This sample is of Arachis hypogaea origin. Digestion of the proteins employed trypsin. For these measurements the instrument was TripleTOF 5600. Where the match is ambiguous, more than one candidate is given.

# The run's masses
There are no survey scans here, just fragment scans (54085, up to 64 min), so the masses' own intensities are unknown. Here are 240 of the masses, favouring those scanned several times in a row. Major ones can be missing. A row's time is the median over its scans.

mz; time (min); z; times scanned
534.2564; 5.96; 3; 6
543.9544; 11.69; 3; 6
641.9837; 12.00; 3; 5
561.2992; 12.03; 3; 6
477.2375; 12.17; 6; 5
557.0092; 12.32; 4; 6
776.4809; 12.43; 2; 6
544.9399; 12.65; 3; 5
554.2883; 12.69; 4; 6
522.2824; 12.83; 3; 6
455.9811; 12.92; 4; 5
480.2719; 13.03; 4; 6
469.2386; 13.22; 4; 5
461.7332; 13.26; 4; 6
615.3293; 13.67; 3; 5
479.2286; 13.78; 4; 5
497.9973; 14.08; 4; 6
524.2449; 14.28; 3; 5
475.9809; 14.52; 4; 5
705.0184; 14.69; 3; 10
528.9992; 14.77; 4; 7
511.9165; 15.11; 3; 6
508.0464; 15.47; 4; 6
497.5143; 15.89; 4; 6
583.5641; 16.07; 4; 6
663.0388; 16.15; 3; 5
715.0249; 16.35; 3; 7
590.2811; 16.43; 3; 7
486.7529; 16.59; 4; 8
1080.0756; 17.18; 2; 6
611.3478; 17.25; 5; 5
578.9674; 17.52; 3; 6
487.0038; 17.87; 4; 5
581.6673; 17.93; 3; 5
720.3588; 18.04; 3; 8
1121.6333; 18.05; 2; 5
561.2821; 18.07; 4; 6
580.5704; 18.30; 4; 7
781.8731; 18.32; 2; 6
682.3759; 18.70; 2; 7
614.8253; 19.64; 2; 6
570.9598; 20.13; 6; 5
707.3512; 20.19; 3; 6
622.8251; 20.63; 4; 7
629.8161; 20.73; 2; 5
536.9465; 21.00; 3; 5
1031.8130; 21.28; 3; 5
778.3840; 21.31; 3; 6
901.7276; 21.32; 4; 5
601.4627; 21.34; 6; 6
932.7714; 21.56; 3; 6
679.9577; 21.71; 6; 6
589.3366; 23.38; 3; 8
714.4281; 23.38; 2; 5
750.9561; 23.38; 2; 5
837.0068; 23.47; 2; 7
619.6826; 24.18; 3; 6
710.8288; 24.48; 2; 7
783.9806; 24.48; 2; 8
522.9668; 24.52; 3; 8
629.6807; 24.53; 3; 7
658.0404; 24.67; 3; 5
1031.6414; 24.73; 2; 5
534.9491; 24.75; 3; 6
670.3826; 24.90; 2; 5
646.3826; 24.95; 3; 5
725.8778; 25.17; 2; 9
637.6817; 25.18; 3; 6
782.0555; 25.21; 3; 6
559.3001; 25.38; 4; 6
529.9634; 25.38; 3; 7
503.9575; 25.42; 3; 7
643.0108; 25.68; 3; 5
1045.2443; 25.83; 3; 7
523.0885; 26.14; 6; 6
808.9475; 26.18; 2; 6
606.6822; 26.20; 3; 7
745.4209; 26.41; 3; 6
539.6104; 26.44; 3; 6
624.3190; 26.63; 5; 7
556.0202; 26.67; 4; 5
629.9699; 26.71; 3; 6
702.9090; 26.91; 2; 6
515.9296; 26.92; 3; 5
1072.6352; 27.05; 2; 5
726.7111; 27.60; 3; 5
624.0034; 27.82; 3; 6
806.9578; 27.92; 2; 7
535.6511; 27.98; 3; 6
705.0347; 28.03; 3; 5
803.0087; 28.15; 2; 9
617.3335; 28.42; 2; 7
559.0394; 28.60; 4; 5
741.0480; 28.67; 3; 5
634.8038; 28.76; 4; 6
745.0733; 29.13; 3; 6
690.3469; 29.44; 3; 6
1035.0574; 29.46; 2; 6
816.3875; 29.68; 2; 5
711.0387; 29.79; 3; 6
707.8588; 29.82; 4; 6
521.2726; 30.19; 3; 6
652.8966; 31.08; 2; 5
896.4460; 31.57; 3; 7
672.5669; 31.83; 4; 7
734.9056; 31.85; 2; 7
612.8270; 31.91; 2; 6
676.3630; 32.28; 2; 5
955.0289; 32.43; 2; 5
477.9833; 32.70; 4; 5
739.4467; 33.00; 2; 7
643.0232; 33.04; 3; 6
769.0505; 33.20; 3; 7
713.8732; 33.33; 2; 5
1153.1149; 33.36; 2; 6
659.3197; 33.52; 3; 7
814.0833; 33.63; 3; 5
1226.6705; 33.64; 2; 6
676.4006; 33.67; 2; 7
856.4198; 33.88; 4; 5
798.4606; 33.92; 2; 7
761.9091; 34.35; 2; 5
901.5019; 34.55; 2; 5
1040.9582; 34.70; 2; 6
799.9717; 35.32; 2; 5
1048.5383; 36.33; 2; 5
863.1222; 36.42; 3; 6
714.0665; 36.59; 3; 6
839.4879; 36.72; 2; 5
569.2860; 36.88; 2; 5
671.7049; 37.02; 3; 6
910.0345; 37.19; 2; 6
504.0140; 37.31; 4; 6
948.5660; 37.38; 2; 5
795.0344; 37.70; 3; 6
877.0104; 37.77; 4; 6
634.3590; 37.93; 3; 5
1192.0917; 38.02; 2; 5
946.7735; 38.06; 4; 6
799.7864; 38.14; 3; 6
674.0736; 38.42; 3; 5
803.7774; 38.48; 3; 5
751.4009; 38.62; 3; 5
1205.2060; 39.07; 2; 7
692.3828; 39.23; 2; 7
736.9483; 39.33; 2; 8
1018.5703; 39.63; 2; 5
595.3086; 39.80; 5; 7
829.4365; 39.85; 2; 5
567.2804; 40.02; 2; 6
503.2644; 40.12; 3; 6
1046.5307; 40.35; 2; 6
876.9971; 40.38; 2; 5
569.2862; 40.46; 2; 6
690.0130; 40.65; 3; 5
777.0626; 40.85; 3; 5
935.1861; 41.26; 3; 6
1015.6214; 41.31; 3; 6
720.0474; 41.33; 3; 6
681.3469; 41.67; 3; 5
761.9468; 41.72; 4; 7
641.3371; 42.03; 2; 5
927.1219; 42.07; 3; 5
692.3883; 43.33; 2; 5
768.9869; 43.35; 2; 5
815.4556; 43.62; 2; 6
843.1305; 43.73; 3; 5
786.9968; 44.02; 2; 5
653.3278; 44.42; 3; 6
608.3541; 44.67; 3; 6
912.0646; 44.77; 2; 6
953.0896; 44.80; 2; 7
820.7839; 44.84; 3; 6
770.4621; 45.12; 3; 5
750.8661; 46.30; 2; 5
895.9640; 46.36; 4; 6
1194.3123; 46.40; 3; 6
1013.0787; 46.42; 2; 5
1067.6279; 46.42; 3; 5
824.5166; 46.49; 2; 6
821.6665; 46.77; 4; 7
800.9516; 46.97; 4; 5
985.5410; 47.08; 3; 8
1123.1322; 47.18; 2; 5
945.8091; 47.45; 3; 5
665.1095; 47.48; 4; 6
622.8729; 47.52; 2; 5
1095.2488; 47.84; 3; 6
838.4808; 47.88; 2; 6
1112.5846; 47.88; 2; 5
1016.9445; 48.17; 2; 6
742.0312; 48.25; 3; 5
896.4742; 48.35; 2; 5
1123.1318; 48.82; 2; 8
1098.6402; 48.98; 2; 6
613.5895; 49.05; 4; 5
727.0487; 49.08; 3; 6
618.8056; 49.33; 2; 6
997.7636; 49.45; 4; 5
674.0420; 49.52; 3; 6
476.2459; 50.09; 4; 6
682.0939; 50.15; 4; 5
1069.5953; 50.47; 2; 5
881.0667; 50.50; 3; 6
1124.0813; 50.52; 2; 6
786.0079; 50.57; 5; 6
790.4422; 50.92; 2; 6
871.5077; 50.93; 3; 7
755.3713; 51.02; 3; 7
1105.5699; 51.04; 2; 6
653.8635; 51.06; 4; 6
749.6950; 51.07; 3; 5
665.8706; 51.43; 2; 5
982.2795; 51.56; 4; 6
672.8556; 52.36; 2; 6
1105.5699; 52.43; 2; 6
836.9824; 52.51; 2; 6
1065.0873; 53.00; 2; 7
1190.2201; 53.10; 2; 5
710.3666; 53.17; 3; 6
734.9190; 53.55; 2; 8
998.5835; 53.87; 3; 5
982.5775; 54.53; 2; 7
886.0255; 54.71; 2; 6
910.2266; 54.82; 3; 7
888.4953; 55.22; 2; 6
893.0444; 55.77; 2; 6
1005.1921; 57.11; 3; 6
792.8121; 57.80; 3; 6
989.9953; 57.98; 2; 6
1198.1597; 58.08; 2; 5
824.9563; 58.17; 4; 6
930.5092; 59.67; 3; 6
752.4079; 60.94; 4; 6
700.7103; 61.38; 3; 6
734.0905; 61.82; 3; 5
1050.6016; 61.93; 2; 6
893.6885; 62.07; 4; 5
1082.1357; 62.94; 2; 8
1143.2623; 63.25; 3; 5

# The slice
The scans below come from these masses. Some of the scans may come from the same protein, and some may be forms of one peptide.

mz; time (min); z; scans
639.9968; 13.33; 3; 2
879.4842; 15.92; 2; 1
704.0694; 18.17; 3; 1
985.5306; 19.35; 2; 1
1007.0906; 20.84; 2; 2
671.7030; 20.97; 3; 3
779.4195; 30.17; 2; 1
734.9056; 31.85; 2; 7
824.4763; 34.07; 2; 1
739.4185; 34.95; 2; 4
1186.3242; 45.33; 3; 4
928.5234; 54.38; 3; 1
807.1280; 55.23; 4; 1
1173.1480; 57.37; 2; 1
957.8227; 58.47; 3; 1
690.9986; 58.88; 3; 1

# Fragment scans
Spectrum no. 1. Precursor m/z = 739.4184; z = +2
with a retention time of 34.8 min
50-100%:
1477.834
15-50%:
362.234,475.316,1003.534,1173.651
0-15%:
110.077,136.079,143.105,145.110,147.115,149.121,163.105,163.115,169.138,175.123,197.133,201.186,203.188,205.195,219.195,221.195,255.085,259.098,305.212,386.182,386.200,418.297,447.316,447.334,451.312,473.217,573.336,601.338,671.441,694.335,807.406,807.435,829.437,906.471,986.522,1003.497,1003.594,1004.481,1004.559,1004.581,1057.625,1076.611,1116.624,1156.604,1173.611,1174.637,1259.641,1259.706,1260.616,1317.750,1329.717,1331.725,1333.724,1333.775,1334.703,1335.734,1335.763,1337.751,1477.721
Top hit: [+304.2054]-GIPVLGFSPMR
Estimated confidence: 0.99
Source protein: N-acyl-aliphatic-L-amino acid amidohydrolase (Ahy_A10g049332, A0A445B6X6)
Annotated peaks: 1003.534 (y9), 362.234 (b1), 475.316 (b2), 447.316 (a2), 386.182 (y3-NH3), 1116.624 (y10), 305.212 (cleaved tag), 986.522 (y9-NH3), 694.335 (y6), 807.406 (y7), 473.217 (y4-NH3), 671.441 (b4), 906.471 (y8), 1057.625 (b8-H2O)

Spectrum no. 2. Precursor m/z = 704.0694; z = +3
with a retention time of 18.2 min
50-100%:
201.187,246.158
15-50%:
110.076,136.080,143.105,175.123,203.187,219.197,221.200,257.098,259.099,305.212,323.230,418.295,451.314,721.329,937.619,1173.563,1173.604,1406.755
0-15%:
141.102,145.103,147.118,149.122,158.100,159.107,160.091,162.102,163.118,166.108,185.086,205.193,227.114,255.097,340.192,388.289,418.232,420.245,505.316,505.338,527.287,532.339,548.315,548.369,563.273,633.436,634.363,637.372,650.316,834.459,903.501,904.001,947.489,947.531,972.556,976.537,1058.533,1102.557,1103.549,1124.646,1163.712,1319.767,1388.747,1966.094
Top hit: [+304.2054]-LSK[+304.2054]PEILASTTDAR
Estimated confidence: 0.99
Source protein: N-acyl-aliphatic-L-amino acid amidohydrolase (Ahy_A10g049332, A0A445B6X6)
Annotated peaks: 246.158 (y2), 1173.604 (y11), 418.295 (b1), 305.212 (cleaved tag), 937.619 (b3), 1163.712 (b5), 650.316 (y6), 505.338 (b2), 563.273 (y5), 1058.533 (y10-H2O), 947.531 (y9)

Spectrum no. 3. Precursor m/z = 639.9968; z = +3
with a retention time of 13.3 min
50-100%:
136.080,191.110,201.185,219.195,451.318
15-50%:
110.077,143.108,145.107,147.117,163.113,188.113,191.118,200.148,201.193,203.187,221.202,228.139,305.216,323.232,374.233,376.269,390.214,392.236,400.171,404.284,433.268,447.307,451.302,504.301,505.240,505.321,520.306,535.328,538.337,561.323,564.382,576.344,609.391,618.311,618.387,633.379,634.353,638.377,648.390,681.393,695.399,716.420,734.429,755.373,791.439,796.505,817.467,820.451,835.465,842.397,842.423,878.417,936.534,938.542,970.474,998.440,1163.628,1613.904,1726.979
Top hit: [+304.2054]-SQITTLQSHIDQSR
Estimated confidence: 0.99
Source protein: SMC hinge domain-containing protein (Ahy_A07g031603, A0A445C4G7)
Annotated peaks: 520.306 (b2), 734.429 (b4), 390.214 (y3), 755.373 (y6), 505.240 (y4), 716.420 (b4-H2O), 970.474 (y8), 842.423 (y7), 618.311 (y5), 305.216 (cleaved tag), 817.467 (b5-H2O), 633.379 (b3)

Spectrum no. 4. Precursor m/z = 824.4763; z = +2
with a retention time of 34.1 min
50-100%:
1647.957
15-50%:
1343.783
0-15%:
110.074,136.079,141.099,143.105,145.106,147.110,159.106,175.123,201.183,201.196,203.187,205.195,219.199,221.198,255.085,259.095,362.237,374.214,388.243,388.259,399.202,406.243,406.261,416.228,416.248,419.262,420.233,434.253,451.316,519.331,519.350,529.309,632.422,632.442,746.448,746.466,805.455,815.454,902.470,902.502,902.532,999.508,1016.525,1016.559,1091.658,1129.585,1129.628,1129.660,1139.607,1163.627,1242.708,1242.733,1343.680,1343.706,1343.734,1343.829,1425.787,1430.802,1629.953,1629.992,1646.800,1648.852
Top hit: [+304.2054]-TLLNPLYLPGSR
Estimated confidence: 0.99
Source protein: Trafficking protein particle complex subunit (Ahy_A10g049781, A0A445B7X8)
Annotated peaks: 902.502 (y8), 416.228 (y4), 746.466 (b4), 1016.559 (y9), 406.261 (b1), 399.202 (y4-NH3), 632.422 (b3), 1242.733 (y11), 1129.628 (y10), 519.350 (b2), 805.455 (y7), 999.508 (y9-NH3), 529.309 (y5)

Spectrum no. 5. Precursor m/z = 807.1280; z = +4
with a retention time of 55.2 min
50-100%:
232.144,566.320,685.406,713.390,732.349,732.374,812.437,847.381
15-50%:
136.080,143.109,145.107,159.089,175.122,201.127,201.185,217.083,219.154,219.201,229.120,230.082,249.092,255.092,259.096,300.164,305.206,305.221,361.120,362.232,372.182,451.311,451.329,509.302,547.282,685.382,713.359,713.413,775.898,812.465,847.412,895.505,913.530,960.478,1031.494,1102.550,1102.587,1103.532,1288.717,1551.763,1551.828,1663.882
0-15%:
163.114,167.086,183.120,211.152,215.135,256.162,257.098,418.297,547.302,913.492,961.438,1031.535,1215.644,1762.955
Top hit: [+304.2054]-GFGFVTM[+15.9949]SSETDMNDAIAALDGQSLDGR
Estimated confidence: 0.60
Competing matches: [+304.2054]-GFGFVTMSSETDM[+15.9949]NDAIAALDGQSLDGR (confidence 0.35)
The peaks do not settle the modification site.
Source protein: RRM domain-containing protein (Ahy_B01g054087, A0A445AT93)
Annotated peaks (top candidate): 713.390 (b4), 232.144 (y2), 566.320 (b3), 847.381 (y8), 732.374 (y7), 812.465 (b5), 509.302 (b2), 362.232 (b1), 960.478 (y9), 1102.550 (y11), 1031.494 (y10), 895.505 (b6-H2O), 361.120 (internal DMN), 175.122 (y1), 547.282 (y5), 913.492 (b6), 1215.644 (y12)

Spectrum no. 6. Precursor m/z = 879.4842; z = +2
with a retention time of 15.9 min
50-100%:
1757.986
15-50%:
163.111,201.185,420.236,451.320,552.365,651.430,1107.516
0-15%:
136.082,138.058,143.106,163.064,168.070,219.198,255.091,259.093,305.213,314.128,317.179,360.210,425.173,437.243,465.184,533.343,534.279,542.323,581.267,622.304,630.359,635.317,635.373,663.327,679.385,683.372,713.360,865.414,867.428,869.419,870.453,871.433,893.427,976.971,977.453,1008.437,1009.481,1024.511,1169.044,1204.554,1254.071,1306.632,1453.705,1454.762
Top hit: [+304.2054]-DNEMVDVVTK[+304.2054]
Estimated confidence: 0.99
Source protein: Inosine-5'-monophosphate dehydrogenase (Ahy_B06g085595, A0A444YV35)
Annotated peaks: 552.365 (y2), 651.430 (y3), 451.320 (y1), 1107.516 (b7), 420.236 (b1), 663.327 (b3), 305.213 (cleaved tag), 635.317 (a3), 1008.437 (b6), 893.427 (b5), 534.279 (b2)

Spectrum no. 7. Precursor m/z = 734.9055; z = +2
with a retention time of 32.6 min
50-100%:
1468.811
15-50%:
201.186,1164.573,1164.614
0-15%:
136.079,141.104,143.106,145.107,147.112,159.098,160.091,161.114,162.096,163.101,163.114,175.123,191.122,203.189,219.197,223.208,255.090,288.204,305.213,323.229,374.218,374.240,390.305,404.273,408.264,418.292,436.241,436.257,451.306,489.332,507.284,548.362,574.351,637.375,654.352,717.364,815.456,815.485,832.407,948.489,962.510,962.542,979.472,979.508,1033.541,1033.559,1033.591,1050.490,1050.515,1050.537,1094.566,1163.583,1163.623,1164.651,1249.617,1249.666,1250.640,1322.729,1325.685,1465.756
Top hit: [+304.2054]-MAFLQANITR
Estimated confidence: 0.85
Source protein: Uncharacterized protein (Ahy_B08g094224, A0A444Y8H9)
Annotated peaks: 305.213 (cleaved tag), 1033.591 (y9), 436.257 (b1), 962.542 (y8), 654.352 (b3), 815.485 (y7), 408.264 (a1), 507.284 (b2)

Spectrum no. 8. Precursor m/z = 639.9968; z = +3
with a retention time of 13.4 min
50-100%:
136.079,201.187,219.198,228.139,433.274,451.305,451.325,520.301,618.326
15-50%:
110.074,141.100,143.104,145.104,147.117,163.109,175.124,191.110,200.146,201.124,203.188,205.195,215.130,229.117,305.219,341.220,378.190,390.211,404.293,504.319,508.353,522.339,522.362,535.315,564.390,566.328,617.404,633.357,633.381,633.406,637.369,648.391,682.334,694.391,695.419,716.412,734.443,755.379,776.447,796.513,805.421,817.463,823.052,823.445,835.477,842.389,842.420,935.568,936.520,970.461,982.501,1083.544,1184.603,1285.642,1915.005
The same precursor as scan 3 and at about the same time. The peaks in common include scan 3's b2, b3, b4, y3, y5, y6, y7 and y8.
Top hit: [+304.2054]-SQITTLQSHIDQSR
Estimated confidence: 0.99
Source protein: SMC hinge domain-containing protein (Ahy_A07g031603, A0A445C4G7)
Annotated peaks: 520.301 (b2), 618.326 (y5), 390.211 (y3), 970.461 (y8), 817.463 (b5-H2O), 1083.544 (y9), 755.379 (y6), 633.381 (b3), 110.074 (immonium H), 1285.642 (y11), 716.412 (b4-H2O), 734.443 (b4), 842.420 (y7), 1184.603 (y10), 835.477 (b5), 378.190 (y6++)

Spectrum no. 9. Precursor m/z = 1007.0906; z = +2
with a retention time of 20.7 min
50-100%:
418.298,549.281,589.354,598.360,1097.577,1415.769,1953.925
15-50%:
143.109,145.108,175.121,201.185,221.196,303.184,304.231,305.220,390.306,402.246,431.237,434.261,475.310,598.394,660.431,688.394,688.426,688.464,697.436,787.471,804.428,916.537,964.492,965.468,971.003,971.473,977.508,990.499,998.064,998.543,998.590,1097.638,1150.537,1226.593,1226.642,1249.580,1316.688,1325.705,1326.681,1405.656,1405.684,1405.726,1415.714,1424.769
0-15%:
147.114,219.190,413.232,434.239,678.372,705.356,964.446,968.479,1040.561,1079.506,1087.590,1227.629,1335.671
Top hit: [+304.2054]-LGNVVEGNTQVPVVQR
Estimated confidence: 0.99
Source protein: Uncharacterized protein (Ahy_B08g094224, A0A444Y8H9)
Annotated peaks: 598.360 (y5), 418.298 (b1), 589.354 (b3), 1415.769 (b11), 1097.577 (y10), 1325.705 (y12), 175.121 (y1), 1226.642 (y11), 916.537 (b6), 475.310 (b2), 1316.688 (b10), 688.426 (b4), 697.436 (y6), 998.543 (precursor-NH3++), 402.246 (y3), 660.431 (a4), 1424.769 (y13), 390.306 (a1), 998.064 (precursor-H2O++), 1087.590 (b8), 1040.561 (y9)

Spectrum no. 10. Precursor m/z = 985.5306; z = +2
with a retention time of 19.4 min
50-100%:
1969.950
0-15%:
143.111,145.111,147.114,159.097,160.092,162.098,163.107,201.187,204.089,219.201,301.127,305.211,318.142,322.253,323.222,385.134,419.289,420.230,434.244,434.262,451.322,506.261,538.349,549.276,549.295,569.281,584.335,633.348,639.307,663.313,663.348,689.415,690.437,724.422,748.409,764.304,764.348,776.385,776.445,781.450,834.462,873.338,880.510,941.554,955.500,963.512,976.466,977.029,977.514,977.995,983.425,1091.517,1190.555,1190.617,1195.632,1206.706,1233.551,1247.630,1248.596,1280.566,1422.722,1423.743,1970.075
Top hit: [+304.2054]-ENNIGEEVGWSK[+304.2054]
Estimated confidence: 0.90
Source protein: Transmembrane protein (Ahy_A09g046027, A0A445BNR9)
Annotated peaks: 451.322 (y1), 538.349 (y2), 1195.632 (y8), 880.510 (y5), 305.211 (cleaved tag), 781.450 (y4), 434.262 (b1), 977.029 (precursor-NH3++), 724.422 (y3)

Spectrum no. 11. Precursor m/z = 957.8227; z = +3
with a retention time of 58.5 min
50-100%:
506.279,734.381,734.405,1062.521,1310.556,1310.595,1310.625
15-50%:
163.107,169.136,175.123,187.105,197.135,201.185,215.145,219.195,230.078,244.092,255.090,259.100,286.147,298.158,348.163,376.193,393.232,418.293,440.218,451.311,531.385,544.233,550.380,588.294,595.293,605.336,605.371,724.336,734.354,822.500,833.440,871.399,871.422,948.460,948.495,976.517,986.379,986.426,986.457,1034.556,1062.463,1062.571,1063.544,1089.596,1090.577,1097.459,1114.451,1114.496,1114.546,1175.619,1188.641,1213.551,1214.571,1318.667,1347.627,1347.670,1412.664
Top hit: [+304.2054]-SNVEVDNIGDLTPVQDFEAMFAR
Estimated confidence: 0.99
Source protein: ATP-dependent DNA helicase 2 subunit KU80 (Ahy_A02g006247, A0A445E9Q4)
Annotated peaks: 1310.625 (y11), 1062.521 (b7), 506.279 (b2), 734.405 (b4), 948.495 (b6), 595.293 (y5), 871.422 (y7), 1114.496 (y9), 1347.670 (b10), 1097.459 (y9-NH3), 393.232 (y3), 1175.619 (b8), 1213.551 (y10), 724.336 (y6), 986.426 (y8), 376.193 (y3-NH3), 298.158 (y5++)

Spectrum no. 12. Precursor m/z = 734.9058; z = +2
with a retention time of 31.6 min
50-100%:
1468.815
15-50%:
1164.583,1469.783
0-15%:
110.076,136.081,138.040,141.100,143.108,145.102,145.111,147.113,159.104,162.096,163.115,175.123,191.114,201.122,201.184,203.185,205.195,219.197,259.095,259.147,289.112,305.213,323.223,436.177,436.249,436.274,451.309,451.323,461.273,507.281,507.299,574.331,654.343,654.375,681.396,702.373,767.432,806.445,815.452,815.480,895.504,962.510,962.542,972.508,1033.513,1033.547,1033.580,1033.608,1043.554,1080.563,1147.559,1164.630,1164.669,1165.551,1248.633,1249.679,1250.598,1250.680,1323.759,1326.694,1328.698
Same precursor as scan 7. Shared peaks include scan 7's b1, b2, y7, y8 and y9.
Top hit: [+304.2054]-MAFLQANITR
Estimated confidence: 0.90
Source protein: Uncharacterized protein (Ahy_B08g094224, A0A444Y8H9)
Annotated peaks: 1468.815 (precursor), 436.249 (b1), 305.213 (cleaved tag), 767.432 (b4), 1033.580 (y9), 815.480 (y7), 895.504 (b5), 1080.563 (b7), 962.542 (y8), 574.331 (y5), 507.281 (b2)

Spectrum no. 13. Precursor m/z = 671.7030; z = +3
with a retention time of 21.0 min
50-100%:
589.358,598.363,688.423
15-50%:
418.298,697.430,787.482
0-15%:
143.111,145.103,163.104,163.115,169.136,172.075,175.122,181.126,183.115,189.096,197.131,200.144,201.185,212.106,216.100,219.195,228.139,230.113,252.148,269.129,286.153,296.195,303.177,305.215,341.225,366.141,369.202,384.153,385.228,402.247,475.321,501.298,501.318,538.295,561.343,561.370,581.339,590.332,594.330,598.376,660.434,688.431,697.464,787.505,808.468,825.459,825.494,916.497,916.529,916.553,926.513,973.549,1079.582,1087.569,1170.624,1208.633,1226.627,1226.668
The same neutral mass as scan 9, at another charge and at about the same time. Recurring here: scan 9's b3, b4, b6, y1, y3, y5, y6 and y11.
Top hit: [+304.2054]-LGNVVEGNTQVPVVQR
Estimated confidence: 0.99
Source protein: Uncharacterized protein (Ahy_B08g094224, A0A444Y8H9)
Annotated peaks: 598.363 (y5), 589.358 (b3), 418.298 (b1), 697.430 (y6), 825.494 (y7), 197.131 (internal VP), 175.122 (y1), 660.434 (a4), 402.247 (y3), 581.339 (y5-NH3), 787.505 (b5), 169.136 (internal VP-CO), 475.321 (b2), 296.195 (internal VPV), 916.529 (b6), 501.318 (y4), 286.153 (y2-NH3), 305.215 (cleaved tag), 216.100 (internal NT), 1079.582 (y10-H2O), 230.113 (internal TQ), 303.177 (y2), 808.468 (y7-NH3), 561.370 (a3), 973.549 (b7), 1208.633 (y11-H2O), 1226.668 (y11), 688.431 (b4), 1170.624 (b9-H2O)

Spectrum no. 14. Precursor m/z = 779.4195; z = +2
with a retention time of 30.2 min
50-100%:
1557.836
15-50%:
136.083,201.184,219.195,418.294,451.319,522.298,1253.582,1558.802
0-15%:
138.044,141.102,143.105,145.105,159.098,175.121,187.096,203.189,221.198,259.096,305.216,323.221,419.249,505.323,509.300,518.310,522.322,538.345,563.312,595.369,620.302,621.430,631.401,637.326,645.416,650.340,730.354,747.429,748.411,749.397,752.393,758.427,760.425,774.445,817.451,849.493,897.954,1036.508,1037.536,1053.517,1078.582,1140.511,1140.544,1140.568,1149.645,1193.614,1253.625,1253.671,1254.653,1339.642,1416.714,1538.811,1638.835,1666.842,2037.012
Top hit: [+304.2054]-ISLSSEDIFSR
Estimated confidence: 0.90
Source protein: Small-subunit processome Utp12 domain-containing protein (Ahy_B01g055602, A0A445AWR4)
Annotated peaks: 1557.836 (precursor), 522.298 (y4), 418.294 (b1), 175.121 (y1), 1140.544 (y10), 637.326 (y5), 1036.508 (y9-NH3), 1053.517 (y9), 620.302 (y5-NH3), 1149.645 (b8), 505.323 (b2)

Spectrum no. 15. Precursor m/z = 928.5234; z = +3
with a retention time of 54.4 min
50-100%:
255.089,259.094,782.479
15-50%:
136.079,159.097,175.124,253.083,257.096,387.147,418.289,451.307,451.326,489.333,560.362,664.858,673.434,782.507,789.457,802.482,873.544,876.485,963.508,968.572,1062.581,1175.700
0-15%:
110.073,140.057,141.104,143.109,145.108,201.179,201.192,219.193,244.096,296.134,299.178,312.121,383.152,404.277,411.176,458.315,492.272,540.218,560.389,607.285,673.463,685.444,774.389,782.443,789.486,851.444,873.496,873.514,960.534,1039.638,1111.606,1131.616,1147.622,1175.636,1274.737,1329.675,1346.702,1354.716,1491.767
Top hit: [+304.2054]-LAALEASGNNTYVLVSSPTVGLFR
Estimated confidence: 0.99
Source protein: Lipoyl-binding domain-containing protein (Ahy_A10g050001, A0A445B8E4)
Annotated peaks: 963.508 (y9), 418.289 (b1), 802.482 (b5), 560.362 (b3), 1062.581 (y10), 489.333 (b2), 876.485 (y8), 1175.700 (y11), 873.544 (b6), 789.457 (y7), 1131.616 (b9), 1329.675 (b11-NH3), 1491.767 (b12-H2O), 673.463 (b4), 1274.737 (y12), 1346.702 (b11)

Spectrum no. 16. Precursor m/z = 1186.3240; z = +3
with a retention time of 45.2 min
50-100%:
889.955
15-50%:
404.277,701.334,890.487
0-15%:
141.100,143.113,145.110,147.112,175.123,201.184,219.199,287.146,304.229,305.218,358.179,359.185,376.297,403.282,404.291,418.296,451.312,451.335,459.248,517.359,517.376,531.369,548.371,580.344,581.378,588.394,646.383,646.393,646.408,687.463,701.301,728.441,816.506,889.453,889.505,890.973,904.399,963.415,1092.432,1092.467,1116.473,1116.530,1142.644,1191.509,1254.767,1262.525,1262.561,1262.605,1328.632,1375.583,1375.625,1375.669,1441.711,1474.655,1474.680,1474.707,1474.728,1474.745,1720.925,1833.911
Top hit: unidentified

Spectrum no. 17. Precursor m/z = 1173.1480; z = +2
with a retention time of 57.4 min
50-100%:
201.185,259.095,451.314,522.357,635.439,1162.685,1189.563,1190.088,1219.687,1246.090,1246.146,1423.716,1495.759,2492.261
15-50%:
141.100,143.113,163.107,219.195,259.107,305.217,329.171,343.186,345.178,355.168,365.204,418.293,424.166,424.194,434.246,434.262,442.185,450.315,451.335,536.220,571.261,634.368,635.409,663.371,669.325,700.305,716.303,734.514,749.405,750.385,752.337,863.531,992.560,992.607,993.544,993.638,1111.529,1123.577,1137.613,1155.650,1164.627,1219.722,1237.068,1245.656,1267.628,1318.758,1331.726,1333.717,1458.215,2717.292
Top hit: not identified

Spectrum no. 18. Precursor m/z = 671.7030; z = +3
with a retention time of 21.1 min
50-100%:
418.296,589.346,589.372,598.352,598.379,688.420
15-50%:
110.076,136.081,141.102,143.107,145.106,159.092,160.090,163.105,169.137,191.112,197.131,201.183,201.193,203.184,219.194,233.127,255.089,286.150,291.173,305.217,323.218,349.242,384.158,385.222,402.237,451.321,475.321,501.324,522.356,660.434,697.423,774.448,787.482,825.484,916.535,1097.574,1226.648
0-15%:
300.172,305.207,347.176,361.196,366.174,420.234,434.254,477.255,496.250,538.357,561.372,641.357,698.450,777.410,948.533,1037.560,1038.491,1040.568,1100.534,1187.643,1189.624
The same precursor as scan 13 and at about the same time. Shared peaks include scan 13's b2, b3, b4, b6, y4, y6, y7 and y11.
Top hit: [+304.2054]-LGNVVEGNTQVPVVQR
Estimated confidence: 0.99
Source protein: Uncharacterized protein (Ahy_B08g094224, A0A444Y8H9)
Annotated peaks: 598.379 (y5), 589.372 (b3), 688.420 (b4), 418.296 (b1), 697.423 (y6), 660.434 (a4), 825.484 (y7), 787.482 (b5), 1226.648 (y11), 385.222 (y3-NH3), 475.321 (b2), 916.535 (b6), 286.150 (y2-NH3), 501.324 (y4), 291.173 (y5-NH3++), 561.372 (a3), 1040.568 (y9)

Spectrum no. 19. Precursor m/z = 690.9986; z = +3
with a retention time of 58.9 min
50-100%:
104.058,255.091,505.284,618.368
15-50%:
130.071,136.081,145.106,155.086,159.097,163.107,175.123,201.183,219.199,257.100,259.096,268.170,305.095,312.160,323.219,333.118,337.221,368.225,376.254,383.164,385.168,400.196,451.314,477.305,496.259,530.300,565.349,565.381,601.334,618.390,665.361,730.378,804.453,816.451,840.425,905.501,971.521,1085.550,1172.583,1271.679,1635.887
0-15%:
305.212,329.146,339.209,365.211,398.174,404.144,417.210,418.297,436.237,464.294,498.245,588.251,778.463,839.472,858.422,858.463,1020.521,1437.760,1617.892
Top hit: [+42.0106]-MMMPPGLVSNLQEALQNR
Estimated confidence: 0.99
Source protein: Survival protein SurE-like phosphatase/nucleotidase domain-containing protein (Ahy_B08g094366, A0A444Y8Y9)
Annotated peaks: 1635.887 (y15), 601.334 (y5), 730.378 (y6), 1271.679 (y11), 840.425 (y7-H2O), 1172.583 (y10), 400.196 (y3-NH3), 305.095 (b2), 530.300 (y4), 971.521 (y8), 1085.550 (y9), 858.422 (y7), 417.210 (y3)

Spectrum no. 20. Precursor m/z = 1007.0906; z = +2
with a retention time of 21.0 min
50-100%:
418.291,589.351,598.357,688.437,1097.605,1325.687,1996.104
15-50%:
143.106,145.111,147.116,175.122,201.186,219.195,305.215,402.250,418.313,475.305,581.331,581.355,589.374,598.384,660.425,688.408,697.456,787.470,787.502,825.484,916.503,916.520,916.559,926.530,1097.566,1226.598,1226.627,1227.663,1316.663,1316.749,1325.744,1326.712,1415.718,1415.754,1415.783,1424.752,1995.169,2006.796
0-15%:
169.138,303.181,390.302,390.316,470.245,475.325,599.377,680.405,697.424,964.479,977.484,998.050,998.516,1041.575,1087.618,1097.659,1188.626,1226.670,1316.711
Same precursor as scan 9 and at about the same time. Recurring here: scan 9's b3, b4, b10, b11, y1, y3, y5 and y6.
Top hit: [+304.2054]-LGNVVEGNTQVPVVQR
Estimated confidence: 0.99
Source protein: Uncharacterized protein (Ahy_B08g094224, A0A444Y8H9)
Annotated peaks: 418.291 (b1), 598.357 (y5), 1097.605 (y10), 589.351 (b3), 688.437 (b4), 787.502 (b5), 926.530 (y8), 175.122 (y1), 402.250 (y3), 581.331 (y5-NH3), 1325.744 (y12), 305.215 (cleaved tag), 825.484 (y7), 1415.783 (b11), 303.181 (y2), 390.302 (a1), 1226.670 (y11), 1087.618 (b8), 475.325 (b2), 680.405 (y6-NH3), 697.424 (y6), 1316.711 (b10), 998.050 (precursor-H2O++)

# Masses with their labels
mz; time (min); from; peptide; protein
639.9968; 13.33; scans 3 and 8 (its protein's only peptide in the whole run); [+304.2054]-SQITTLQSHIDQSR; SMC hinge domain-containing protein (A0A445C4G7) (rests on one peptide)
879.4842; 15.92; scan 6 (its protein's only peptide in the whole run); [+304.2054]-DNEMVDVVTK[+304.2054]; Inosine-5'-monophosphate dehydrogenase (A0A444YV35) (rests on one peptide)
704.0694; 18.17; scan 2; [+304.2054]-LSK[+304.2054]PEILASTTDAR; N-acyl-aliphatic-L-amino acid amidohydrolase (A0A445B6X6)
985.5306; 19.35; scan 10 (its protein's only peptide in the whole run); [+304.2054]-ENNIGEEVGWSK[+304.2054]; Transmembrane protein (A0A445BNR9) (rests on one peptide)
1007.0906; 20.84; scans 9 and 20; [+304.2054]-LGNVVEGNTQVPVVQR; Uncharacterized protein (A0A444Y8H9)
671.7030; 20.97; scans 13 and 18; [+304.2054]-LGNVVEGNTQVPVVQR; Uncharacterized protein (A0A444Y8H9)
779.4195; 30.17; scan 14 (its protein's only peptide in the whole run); [+304.2054]-ISLSSEDIFSR; Small-subunit processome Utp12 domain-containing protein (A0A445AWR4) (rests on one peptide)
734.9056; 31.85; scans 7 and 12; [+304.2054]-MAFLQANITR; Uncharacterized protein (A0A444Y8H9)
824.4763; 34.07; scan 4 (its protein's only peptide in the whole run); [+304.2054]-TLLNPLYLPGSR; Trafficking protein particle complex subunit (A0A445B7X8) (rests on one peptide)
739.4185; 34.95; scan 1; [+304.2054]-GIPVLGFSPMR; N-acyl-aliphatic-L-amino acid amidohydrolase (A0A445B6X6)
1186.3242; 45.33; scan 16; unknown; -
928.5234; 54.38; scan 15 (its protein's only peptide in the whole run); [+304.2054]-LAALEASGNNTYVLVSSPTVGLFR; Lipoyl-binding domain-containing protein (A0A445B8E4) (rests on one peptide)
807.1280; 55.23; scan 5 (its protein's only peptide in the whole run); [+304.2054]-GFGFVTM[+15.9949]SSETDMNDAIAALDGQSLDGR (site uncertain); RRM domain-containing protein (A0A445AT93) (rests on one peptide)
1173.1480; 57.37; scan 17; unknown; -
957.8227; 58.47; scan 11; [+304.2054]-SNVEVDNIGDLTPVQDFEAMFAR; ATP-dependent DNA helicase 2 subunit KU80 (A0A445E9Q4)
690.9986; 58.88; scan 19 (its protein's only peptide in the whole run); [+42.0106]-MMMPPGLVSNLQEALQNR; Survival protein SurE-like phosphatase/nucleotidase domain-containing protein (A0A444Y8Y9) (rests on one peptide)

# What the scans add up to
- Scans 1 and 2: 2 peptides of N-acyl-aliphatic-L-amino acid amidohydrolase (Ahy_A10g049332, A0A445B6X6). These scans cover residues 386-399 and 405-415 of its 456 residues.
- Scans 7, 9, 12, 13, 18 and 20: 2 peptides of Uncharacterized protein (Ahy_B08g094224, A0A444Y8H9). These scans cover residues 801-816 and 1051-1060 of its 1308 residues.